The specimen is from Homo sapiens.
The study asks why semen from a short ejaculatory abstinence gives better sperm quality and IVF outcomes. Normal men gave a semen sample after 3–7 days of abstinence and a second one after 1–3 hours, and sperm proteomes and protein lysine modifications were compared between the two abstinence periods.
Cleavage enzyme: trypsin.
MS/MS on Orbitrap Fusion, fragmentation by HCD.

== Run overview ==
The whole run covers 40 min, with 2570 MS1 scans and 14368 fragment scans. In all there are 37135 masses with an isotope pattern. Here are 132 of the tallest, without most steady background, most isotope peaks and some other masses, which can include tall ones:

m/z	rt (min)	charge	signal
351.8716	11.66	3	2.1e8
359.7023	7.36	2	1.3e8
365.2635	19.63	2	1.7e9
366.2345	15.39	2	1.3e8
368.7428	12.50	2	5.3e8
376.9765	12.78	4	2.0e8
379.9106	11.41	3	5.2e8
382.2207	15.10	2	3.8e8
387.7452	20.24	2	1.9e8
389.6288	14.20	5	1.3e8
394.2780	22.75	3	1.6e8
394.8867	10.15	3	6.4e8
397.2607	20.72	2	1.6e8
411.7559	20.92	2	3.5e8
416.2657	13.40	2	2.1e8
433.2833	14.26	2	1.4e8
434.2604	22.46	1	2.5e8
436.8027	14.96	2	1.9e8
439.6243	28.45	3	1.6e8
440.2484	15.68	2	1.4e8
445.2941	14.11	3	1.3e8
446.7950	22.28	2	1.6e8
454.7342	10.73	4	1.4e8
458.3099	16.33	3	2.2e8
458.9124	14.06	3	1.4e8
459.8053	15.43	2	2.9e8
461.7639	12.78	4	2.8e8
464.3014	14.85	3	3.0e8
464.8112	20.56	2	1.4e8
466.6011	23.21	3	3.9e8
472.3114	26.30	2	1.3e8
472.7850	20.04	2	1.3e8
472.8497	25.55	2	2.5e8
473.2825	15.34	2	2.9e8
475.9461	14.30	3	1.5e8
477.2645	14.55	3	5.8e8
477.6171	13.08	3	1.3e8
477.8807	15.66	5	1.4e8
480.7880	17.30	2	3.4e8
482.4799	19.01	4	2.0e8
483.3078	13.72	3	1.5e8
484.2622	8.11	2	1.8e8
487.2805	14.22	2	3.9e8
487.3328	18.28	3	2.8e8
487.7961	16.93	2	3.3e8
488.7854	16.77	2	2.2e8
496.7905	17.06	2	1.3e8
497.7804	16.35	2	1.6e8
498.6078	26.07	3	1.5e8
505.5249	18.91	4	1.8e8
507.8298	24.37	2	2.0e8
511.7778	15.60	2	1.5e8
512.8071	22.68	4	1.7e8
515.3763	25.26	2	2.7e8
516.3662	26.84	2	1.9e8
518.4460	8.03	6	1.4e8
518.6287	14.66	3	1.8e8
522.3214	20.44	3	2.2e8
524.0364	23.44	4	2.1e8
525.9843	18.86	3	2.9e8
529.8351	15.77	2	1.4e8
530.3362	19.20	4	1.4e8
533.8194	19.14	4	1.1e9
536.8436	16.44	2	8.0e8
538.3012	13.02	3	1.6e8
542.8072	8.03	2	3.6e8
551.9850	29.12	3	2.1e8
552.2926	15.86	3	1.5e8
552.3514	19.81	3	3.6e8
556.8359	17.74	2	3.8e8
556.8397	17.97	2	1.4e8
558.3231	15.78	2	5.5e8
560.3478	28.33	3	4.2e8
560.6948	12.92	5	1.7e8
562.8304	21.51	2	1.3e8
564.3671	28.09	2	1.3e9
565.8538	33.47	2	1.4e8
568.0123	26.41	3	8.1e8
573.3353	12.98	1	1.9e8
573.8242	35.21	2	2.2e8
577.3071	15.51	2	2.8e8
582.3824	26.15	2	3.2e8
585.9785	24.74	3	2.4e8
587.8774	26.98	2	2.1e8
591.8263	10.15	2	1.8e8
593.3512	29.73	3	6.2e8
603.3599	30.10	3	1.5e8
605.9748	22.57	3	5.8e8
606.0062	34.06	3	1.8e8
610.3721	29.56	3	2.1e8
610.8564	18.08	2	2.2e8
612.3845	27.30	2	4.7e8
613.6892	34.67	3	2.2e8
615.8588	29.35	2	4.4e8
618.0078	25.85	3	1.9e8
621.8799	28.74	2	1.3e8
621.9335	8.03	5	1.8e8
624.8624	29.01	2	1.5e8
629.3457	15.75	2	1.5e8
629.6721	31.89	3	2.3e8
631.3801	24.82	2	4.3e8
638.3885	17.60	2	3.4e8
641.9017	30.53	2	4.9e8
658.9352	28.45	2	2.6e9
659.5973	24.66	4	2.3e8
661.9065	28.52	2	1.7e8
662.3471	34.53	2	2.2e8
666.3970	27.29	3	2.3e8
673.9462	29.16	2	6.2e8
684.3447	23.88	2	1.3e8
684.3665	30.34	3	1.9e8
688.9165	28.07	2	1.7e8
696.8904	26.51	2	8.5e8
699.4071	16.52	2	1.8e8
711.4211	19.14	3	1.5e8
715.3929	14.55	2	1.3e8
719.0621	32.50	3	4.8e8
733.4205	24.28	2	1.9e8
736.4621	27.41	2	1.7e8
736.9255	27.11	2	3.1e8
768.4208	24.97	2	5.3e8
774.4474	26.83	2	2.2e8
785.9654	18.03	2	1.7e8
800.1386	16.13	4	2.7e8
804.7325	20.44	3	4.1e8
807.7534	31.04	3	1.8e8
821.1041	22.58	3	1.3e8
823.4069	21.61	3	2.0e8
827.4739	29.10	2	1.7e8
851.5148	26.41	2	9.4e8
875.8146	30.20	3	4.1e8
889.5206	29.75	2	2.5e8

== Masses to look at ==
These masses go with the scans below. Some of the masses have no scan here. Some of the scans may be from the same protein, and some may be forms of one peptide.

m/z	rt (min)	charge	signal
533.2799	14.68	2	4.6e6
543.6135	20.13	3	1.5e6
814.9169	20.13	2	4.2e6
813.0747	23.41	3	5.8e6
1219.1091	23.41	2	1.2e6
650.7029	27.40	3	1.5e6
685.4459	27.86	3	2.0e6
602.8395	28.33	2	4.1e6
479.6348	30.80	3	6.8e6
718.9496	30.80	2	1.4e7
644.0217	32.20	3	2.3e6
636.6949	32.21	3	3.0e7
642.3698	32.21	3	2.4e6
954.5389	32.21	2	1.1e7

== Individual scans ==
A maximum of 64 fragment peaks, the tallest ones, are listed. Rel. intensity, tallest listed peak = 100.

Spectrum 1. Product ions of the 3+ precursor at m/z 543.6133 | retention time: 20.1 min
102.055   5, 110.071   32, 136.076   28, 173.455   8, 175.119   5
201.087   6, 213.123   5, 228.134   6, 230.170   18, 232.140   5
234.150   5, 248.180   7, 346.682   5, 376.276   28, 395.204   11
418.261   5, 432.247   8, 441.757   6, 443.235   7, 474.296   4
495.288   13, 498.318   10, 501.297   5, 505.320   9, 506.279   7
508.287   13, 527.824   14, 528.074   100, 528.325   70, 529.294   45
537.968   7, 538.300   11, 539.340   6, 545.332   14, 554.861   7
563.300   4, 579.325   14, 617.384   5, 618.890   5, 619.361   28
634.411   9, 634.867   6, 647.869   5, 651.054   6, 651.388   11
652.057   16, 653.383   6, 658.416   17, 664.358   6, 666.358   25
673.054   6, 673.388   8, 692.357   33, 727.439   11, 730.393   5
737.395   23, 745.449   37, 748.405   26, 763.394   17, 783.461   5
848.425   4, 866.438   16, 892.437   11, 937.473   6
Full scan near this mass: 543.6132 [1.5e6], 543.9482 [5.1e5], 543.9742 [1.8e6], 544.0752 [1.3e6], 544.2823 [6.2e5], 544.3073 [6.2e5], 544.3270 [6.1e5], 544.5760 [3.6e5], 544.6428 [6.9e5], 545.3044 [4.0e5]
Putative peptide: (+229.16)-NGQYAEASALYGR (confidence 99%)
Protein: Mitochondrial import receptor subunit TOM34 (TOMM34, Q15785)
Peak assignments: 102.055 imm. E, 136.076 imm. Y, 175.119 y(1), 230.170 whole tag, 232.140 y(2), 395.204 y(3), 501.297 a(3), 508.287 y(4), 529.294 b(3), 579.325 y(5), 664.358 a(4), 666.358 y(6), 692.357 b(4), 737.395 y(7), 763.394 b(5), 848.425 y(8)-H2O, 866.438 y(8), 892.437 b(6), 937.473 y(9)

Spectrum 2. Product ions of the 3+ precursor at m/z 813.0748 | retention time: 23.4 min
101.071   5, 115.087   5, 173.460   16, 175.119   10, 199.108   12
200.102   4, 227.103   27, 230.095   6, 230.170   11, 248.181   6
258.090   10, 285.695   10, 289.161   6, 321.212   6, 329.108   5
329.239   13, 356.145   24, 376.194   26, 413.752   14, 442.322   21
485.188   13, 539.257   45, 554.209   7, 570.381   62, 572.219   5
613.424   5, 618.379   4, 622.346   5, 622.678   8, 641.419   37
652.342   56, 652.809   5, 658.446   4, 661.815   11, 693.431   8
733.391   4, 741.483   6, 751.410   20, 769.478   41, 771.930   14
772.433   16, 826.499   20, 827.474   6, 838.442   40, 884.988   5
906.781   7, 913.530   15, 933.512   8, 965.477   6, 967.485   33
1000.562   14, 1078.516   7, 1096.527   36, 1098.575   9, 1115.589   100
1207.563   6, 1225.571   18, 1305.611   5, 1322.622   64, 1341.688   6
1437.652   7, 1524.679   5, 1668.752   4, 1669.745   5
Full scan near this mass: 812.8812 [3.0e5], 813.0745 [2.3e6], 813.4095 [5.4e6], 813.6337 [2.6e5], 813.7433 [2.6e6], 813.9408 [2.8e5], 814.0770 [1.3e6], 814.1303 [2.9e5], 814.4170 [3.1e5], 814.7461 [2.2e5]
Putative peptide: (+229.16)-VLQAQGSSDPEEESVLYSNR (confidence 99%)
Protein: Mitochondrial import receptor subunit TOM34 (TOMM34, Q15785)
Peak assignments: 101.071 imm. Q, 175.119 y(1), 199.108 int(PE-CO), 200.102 int(QA), 227.103 int(PE), 230.170 whole tag, 289.161 y(2), 329.239 b(1), 356.145 int(PEE), 376.194 y(3), 442.322 b(2), 485.188 int(PEEE), 539.257 y(4), 570.381 b(3), 572.219 int(PEEES), 613.424 a(4), 641.419 b(4), 652.342 y(5), 652.809 y(11)-H2O++, 661.815 y(11)++, 741.483 a(5), 751.410 y(6), 769.478 b(5), 826.499 b(6), 838.442 y(7), 913.530 b(7), 967.485 y(8), 1000.562 b(8), 1078.516 y(9)-H2O, 1096.527 y(9), 1115.589 b(9), 1207.563 y(10)-H2O, 1225.571 y(10), 1322.622 y(11), 1341.688 b(11), 1437.652 y(12), 1524.679 y(13)

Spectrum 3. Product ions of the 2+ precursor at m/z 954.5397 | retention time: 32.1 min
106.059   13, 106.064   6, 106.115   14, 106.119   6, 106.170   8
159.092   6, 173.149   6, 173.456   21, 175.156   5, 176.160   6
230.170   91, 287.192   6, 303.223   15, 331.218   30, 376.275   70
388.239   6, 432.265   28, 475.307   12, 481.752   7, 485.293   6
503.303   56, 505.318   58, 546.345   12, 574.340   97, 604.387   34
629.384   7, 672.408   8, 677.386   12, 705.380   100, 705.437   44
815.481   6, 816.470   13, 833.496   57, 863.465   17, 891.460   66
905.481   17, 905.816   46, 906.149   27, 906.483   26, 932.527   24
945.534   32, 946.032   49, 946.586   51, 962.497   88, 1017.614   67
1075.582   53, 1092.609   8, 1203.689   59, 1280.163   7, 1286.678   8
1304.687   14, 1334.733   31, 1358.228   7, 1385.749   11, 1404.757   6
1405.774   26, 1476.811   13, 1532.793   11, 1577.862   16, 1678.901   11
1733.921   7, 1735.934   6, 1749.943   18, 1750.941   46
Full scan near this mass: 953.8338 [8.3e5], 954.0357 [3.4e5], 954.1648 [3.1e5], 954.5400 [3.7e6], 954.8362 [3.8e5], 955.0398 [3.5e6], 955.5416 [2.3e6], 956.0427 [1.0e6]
Putative peptide: (+229.16)-TTAAMWALQTVEK(+229.16) (confidence 99%)
Protein: Transmembrane protein 205 (TMEM205, Q6UW68)
Peak assignments: 159.092 imm. W, 230.170 whole tag, 303.223 a(1), 331.218 b(1), 376.275 y(1), 432.265 b(2), 475.307 a(3), 485.293 b(3)-H2O, 503.303 b(3), 505.318 y(2), 546.345 a(4), 574.340 b(4), 604.387 y(3), 677.386 a(5), 705.380 b(5), 705.437 y(4), 815.481 y(5)-H2O, 816.470 y(5)-NH3, 833.496 y(5), 863.465 a(6), 891.460 b(6), 945.534 p-H2O++, 946.032 p-NH3++, 962.497 b(7), 1017.614 y(7), 1075.582 b(8), 1203.689 y(8), 1286.678 b(10)-H2O, 1304.687 b(10), 1334.733 y(9), 1385.749 b(11)-H2O, 1405.774 y(10), 1476.811 y(11), 1532.793 b(12), 1577.862 y(12)

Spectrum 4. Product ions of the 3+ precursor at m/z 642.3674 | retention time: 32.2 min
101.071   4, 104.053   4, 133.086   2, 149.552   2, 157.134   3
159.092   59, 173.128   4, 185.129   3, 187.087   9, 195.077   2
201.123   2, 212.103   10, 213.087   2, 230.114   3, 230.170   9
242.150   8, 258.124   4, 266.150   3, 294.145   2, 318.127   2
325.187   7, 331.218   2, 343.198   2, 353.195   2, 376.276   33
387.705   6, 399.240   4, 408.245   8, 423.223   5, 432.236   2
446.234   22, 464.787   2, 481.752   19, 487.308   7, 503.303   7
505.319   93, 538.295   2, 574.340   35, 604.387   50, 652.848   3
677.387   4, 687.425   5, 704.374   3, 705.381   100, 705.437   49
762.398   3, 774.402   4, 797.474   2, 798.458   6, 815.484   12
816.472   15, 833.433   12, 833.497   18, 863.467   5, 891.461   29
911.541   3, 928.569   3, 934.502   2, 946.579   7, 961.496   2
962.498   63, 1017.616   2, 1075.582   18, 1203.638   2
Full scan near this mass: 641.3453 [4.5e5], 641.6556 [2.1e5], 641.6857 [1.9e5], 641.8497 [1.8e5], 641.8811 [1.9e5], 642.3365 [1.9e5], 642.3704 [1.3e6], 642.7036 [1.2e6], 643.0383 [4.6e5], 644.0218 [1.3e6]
Putative peptide: (+229.16)-TTAAMW(+15.99)ALQTVEK(+229.16) selected as M+1 (confidence 90%)
Protein: Transmembrane protein 205 (TMEM205, Q6UW68)
Peak assignments: 101.071 imm. Q, 104.053 imm. M, 157.134 int(AL-CO), 159.092 imm. W, 173.128 int(TV-CO), 185.129 int(AL), 201.123 int(TV), 212.103 int(QT-H2O), 230.114 int(QT), 230.170 whole tag, 242.150 int(LQ), 325.187 int(LQT-H2O), 331.218 b(1), 343.198 int(LQT), 376.276 y(1), 408.245 y(5)-H2O++, 464.787 y(6)-H2O++, 487.308 y(2)-H2O, 503.303 b(3), 505.319 y(2), 574.340 b(4), 604.387 y(3), 677.387 a(5), 687.425 y(4)-H2O, 705.381 b(5), 705.437 y(4), 815.484 y(5)-H2O, 816.472 y(5)-NH3, 833.497 y(5), 928.569 y(6)-H2O, 946.579 y(6), 1017.616 y(7)

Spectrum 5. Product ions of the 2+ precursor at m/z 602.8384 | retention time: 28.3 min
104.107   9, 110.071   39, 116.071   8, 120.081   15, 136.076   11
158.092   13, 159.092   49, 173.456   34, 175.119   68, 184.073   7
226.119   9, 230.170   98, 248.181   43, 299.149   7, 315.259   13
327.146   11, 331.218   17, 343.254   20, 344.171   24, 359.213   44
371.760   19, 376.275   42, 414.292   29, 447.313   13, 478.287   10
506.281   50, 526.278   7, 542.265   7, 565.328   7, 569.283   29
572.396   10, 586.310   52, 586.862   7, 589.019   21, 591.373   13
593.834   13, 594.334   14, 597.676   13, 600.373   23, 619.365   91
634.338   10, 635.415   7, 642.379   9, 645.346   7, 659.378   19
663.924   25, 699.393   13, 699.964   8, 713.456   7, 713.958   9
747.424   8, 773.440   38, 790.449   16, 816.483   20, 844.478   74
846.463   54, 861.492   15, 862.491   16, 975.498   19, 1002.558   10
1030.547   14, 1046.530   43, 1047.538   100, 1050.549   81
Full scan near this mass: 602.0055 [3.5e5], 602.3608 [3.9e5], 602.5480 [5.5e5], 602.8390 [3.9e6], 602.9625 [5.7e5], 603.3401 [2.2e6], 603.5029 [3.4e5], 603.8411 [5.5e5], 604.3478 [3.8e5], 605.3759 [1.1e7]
Putative peptide: (+229.16)-EFLPGAWR (confidence 99%)
Protein: Choline kinase alpha (CHKA, P35790)
Peak assignments: 120.081 imm. F, 158.092 y(1)-NH3, 159.092 imm. W, 175.119 y(1), 226.119 int(PGA), 230.170 whole tag, 331.218 a(1), 344.171 y(2)-NH3, 359.213 b(1), 478.287 a(2), 506.281 b(2), 569.283 y(5)-NH3, 586.310 y(5), 591.373 a(3), 593.834 p-H2O++, 594.334 p-H2O++ isotope, 619.365 b(3), 699.393 y(6), 773.440 b(5), 816.483 a(6), 844.478 b(6), 846.463 y(7), 1002.558 a(7), 1030.547 b(7)

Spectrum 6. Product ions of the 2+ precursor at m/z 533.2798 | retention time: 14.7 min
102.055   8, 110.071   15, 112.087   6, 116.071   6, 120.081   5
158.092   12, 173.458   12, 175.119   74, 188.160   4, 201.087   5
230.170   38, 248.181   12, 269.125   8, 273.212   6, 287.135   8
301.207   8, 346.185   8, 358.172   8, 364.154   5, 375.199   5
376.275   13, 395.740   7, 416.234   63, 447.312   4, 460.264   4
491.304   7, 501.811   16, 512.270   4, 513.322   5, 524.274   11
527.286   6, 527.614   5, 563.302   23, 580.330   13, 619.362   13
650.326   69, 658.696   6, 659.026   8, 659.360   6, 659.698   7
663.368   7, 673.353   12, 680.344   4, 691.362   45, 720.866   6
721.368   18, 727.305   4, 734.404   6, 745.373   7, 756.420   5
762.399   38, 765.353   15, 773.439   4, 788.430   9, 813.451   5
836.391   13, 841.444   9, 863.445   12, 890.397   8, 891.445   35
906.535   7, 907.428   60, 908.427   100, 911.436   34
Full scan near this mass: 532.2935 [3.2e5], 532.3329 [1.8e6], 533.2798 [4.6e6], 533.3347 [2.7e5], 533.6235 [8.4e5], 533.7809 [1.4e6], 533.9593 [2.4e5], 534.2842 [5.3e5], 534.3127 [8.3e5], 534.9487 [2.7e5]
Putative peptide: (+229.16)-ADFQAER (confidence 99%)
Protein: NF-kappa-B essential modulator (IKBKG, Q9Y6K9)
Peak assignments: 102.055 imm. E, 112.087 imm. R-NH3, 120.081 imm. F, 158.092 y(1)-NH3, 175.119 y(1), 201.087 int(AE), 230.170 whole tag, 273.212 a(1), 287.135 y(2)-NH3, 301.207 b(1), 358.172 y(3)-NH3, 375.199 y(3), 416.234 b(2), 524.274 p-H2O++, 563.302 b(3), 650.326 y(5), 663.368 a(4), 673.353 b(4)-H2O, 691.362 b(4), 734.404 a(5), 745.373 b(5)-NH3, 762.399 b(5), 765.353 y(6), 863.445 a(6), 891.445 b(6)

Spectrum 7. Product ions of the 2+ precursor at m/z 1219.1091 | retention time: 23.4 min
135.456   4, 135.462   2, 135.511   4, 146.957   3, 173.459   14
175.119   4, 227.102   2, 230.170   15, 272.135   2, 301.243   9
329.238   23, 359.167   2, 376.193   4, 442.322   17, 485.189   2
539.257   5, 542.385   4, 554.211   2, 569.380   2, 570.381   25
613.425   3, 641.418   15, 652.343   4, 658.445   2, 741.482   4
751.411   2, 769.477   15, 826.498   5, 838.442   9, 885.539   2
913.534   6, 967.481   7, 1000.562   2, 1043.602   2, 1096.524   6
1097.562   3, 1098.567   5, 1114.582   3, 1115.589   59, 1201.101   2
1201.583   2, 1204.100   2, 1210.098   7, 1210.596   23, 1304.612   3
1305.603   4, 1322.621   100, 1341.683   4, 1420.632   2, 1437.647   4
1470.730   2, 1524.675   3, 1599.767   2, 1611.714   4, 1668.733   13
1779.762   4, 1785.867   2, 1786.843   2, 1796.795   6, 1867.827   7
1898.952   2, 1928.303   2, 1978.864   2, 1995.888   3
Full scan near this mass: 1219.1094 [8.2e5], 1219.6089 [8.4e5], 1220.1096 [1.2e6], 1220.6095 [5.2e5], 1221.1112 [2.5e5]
The same neutral mass as scan 2, at another charge and at about the same time. The peaks in common include that scan's y(5), y(6), y(7), y(8), y(9), y(11), y(12) and y(13).
Putative peptide: (+229.16)-VLQAQGSSDPEEESVLYSNR (confidence 99%)
Protein: Mitochondrial import receptor subunit TOM34 (TOMM34, Q15785)
Peak assignments: 175.119 y(1), 227.102 int(PE), 230.170 whole tag, 272.135 y(2)-NH3, 301.243 a(1), 329.238 b(1), 359.167 y(3)-NH3, 376.193 y(3), 442.322 b(2), 485.189 int(PEEE), 539.257 y(4), 542.385 a(3), 570.381 b(3), 613.425 a(4), 641.418 b(4), 652.343 y(5), 741.482 a(5), 751.411 y(6), 769.477 b(5), 826.498 b(6), 838.442 y(7), 885.539 a(7), 913.534 b(7), 967.481 y(8), 1000.562 b(8), 1096.524 y(9), 1098.567 b(9)-NH3, 1115.589 b(9), 1210.098 p-H2O++, 1210.596 p-NH3++, 1304.612 y(11)-H2O, 1305.603 y(11)-NH3, 1322.621 y(11), 1341.683 b(11), 1420.632 y(12)-NH3, 1437.647 y(12), 1470.730 b(12), 1524.675 y(13), 1599.767 b(13), 1611.714 y(14), 1668.733 y(15), 1779.762 y(16)-NH3, 1785.867 b(15), 1796.795 y(16), 1867.827 y(17), 1898.952 b(16), 1978.864 y(18)-NH3, 1995.888 y(18)

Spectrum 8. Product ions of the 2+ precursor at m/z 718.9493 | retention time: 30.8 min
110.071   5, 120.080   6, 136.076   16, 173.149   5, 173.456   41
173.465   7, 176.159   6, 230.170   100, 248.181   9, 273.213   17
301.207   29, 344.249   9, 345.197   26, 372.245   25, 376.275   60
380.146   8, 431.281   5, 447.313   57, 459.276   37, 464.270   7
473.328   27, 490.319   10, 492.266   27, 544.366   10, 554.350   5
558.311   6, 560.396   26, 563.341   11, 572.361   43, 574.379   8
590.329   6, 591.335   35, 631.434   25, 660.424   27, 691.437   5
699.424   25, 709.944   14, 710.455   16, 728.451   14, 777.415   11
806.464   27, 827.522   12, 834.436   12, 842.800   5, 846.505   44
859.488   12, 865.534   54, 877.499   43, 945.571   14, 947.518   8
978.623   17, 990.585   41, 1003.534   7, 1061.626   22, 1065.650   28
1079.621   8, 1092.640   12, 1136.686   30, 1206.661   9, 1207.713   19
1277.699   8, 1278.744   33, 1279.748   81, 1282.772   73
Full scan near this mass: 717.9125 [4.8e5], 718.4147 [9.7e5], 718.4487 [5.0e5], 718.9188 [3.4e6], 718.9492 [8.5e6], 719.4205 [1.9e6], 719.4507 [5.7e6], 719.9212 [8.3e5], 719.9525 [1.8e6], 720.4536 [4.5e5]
Putative peptide: (+229.16)-AASLFSAIAK(+229.16) (confidence 99%)
Protein: Tripartite motif-containing protein 42 (TRIM42, Q8IWZ5)
Peak assignments: 120.080 imm. F, 230.170 whole tag, 273.213 a(1), 301.207 b(1), 344.249 a(2), 372.245 b(2), 376.275 y(1), 431.281 a(3), 447.313 y(2), 459.276 b(3), 544.366 a(4), 554.350 b(4)-H2O, 560.396 y(3), 572.361 b(4), 631.434 y(4), 709.944 p-H2O++, 806.464 b(6), 859.488 b(7)-H2O, 865.534 y(6), 877.499 b(7), 978.623 y(7), 990.585 b(8), 1061.626 b(9), 1065.650 y(8), 1136.686 y(9)
Probably mixed in: (+229.16)-DFVWGLNK(+229.16), 2+, precursor 718.92. Ions: 490.319 y(2), 492.266 b(2), 591.335 b(3), 660.424 y(4), 777.415 b(4), 834.436 b(5), 846.505 y(5), 945.571 y(6), 947.518 b(6), 1092.640 y(7)

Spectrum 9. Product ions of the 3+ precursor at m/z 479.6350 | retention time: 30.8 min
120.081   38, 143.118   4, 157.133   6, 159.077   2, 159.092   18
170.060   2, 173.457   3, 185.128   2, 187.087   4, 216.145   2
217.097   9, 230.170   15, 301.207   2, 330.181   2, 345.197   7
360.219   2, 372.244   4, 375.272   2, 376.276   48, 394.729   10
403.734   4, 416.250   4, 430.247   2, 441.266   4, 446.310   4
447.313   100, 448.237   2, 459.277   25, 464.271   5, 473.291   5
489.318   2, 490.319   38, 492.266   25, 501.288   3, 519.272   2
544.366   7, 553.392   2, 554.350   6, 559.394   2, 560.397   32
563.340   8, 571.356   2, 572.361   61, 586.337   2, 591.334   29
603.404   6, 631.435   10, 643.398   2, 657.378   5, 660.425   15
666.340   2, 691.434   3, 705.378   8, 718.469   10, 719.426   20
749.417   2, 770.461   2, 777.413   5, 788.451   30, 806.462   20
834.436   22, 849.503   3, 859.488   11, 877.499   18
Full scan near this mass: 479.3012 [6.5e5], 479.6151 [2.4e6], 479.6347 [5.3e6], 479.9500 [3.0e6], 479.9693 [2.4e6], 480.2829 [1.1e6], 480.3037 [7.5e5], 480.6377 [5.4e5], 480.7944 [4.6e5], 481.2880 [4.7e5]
The same neutral mass as scan 8, at another charge and at about the same time. Shared peaks include scan 8's b(3), b(4), b(6), b(7), y(1), y(2), y(3) and y(4).
Putative peptide: (+229.16)-AASLFSAIAK(+229.16) (confidence 99%)
Protein: Tripartite motif-containing protein 42 (TRIM42, Q8IWZ5)
Peak assignments: 120.081 imm. F, 157.133 int(AI-CO), 159.077 int(AS), 185.128 int(AI), 230.170 whole tag, 301.207 b(1), 372.244 b(2), 376.276 y(1), 441.266 b(3)-H2O, 447.313 y(2), 459.277 b(3), 544.366 a(4), 554.350 b(4)-H2O, 560.397 y(3), 572.361 b(4), 631.435 y(4), 691.434 a(5), 718.469 y(5), 719.426 b(5), 788.451 b(6)-H2O, 806.462 b(6), 849.503 a(7), 859.488 b(7)-H2O, 877.499 b(7)
Probably mixed in: (+229.16)-DFVWGLNK(+229.16), 3+, precursor 479.62. Ions: 490.319 y(2), 492.266 b(2), 591.334 b(3), 603.404 y(3), 660.425 y(4), 777.413 b(4), 834.436 b(5)

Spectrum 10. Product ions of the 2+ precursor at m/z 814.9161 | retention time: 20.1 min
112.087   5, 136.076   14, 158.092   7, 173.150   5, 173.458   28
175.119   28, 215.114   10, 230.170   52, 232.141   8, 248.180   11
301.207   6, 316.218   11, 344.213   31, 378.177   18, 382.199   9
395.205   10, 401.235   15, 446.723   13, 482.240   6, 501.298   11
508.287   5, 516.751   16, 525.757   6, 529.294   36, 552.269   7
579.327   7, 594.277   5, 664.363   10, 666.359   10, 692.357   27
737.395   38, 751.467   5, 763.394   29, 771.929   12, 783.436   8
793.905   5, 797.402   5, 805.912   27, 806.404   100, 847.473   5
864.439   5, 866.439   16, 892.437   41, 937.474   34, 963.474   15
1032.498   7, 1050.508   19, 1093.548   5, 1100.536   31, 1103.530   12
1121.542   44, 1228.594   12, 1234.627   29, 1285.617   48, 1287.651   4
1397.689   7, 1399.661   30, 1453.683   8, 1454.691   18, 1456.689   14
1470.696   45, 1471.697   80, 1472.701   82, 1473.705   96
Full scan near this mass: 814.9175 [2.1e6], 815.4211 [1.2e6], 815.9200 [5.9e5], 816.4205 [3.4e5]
The same neutral mass as scan 1, at another charge and at about the same time. The peaks in common include that scan's y(2), y(3), y(4), y(5), y(6), y(7), y(8) and y(9).
Putative peptide: (+229.16)-NGQYAEASALYGR (confidence 99%)
Protein: Mitochondrial import receptor subunit TOM34 (TOMM34, Q15785)
Peak assignments: 112.087 imm. R-NH3, 136.076 imm. Y, 158.092 y(1)-NH3, 175.119 y(1), 215.114 y(2)-NH3, 230.170 whole tag, 232.141 y(2), 316.218 a(1), 344.213 b(1), 378.177 y(3)-NH3, 395.205 y(3), 401.235 b(2), 501.298 a(3), 508.287 y(4), 529.294 b(3), 579.327 y(5), 664.363 a(4), 666.359 y(6), 692.357 b(4), 737.395 y(7), 763.394 b(5), 805.912 p-H2O++, 806.404 p-NH3++, 864.439 a(6), 866.439 y(8), 892.437 b(6), 937.474 y(9), 963.474 b(7), 1032.498 b(8)-H2O, 1050.508 b(8), 1093.548 a(9), 1100.536 y(10), 1103.530 b(9)-H2O, 1121.542 b(9), 1228.594 y(11), 1234.627 b(10), 1285.617 y(12), 1397.689 b(11)

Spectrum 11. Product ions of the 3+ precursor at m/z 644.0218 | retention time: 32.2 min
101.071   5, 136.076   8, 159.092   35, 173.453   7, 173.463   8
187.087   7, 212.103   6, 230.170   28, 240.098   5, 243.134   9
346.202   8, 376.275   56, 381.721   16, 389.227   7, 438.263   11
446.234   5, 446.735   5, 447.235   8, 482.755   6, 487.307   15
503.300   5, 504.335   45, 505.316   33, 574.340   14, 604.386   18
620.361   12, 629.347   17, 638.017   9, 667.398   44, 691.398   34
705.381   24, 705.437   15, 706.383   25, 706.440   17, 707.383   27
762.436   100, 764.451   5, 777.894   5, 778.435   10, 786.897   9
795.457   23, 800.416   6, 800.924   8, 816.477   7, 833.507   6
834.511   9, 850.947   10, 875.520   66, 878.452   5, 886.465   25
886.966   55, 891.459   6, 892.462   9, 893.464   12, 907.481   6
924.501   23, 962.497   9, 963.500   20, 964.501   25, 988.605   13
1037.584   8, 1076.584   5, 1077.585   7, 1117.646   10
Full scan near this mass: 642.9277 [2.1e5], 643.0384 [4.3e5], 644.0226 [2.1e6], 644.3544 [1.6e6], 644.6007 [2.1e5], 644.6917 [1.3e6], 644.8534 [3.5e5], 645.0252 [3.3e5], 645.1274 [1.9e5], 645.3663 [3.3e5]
Putative peptide: no reliable match

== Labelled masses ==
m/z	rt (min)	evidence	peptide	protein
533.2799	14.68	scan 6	(+229.16)-ADFQAER	IKBKG
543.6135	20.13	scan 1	(+229.16)-NGQYAEASALYGR	TOMM34
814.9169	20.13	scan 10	(+229.16)-NGQYAEASALYGR	TOMM34
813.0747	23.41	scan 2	(+229.16)-VLQAQGSSDPEEESVLYSNR	TOMM34
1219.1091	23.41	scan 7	(+229.16)-VLQAQGSSDPEEESVLYSNR	TOMM34
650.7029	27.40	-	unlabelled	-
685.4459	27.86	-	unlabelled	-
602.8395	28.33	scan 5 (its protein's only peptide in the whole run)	(+229.16)-EFLPGAWR	CHKA (rests on one peptide)
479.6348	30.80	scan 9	(+229.16)-AASLFSAIAK(+229.16)	TRIM42
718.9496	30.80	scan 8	(+229.16)-AASLFSAIAK(+229.16)	TRIM42
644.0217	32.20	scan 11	unlabelled	-
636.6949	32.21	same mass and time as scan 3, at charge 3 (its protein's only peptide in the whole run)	(+229.16)-TTAAMWALQTVEK(+229.16)	TMEM205 (rests on one peptide)
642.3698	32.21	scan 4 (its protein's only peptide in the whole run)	(+229.16)-TTAAMW(+15.99)ALQTVEK(+229.16) selected as M+1	TMEM205 (rests on one peptide)
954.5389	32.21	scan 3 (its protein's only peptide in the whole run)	(+229.16)-TTAAMWALQTVEK(+229.16)	TMEM205 (rests on one peptide)

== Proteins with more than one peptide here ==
- Scans 1, 2, 7 and 10: 2 peptides of Mitochondrial import receptor subunit TOM34 (TOMM34, Q15785). These scans cover residues 22-34 and 38-57 of its 309 residues.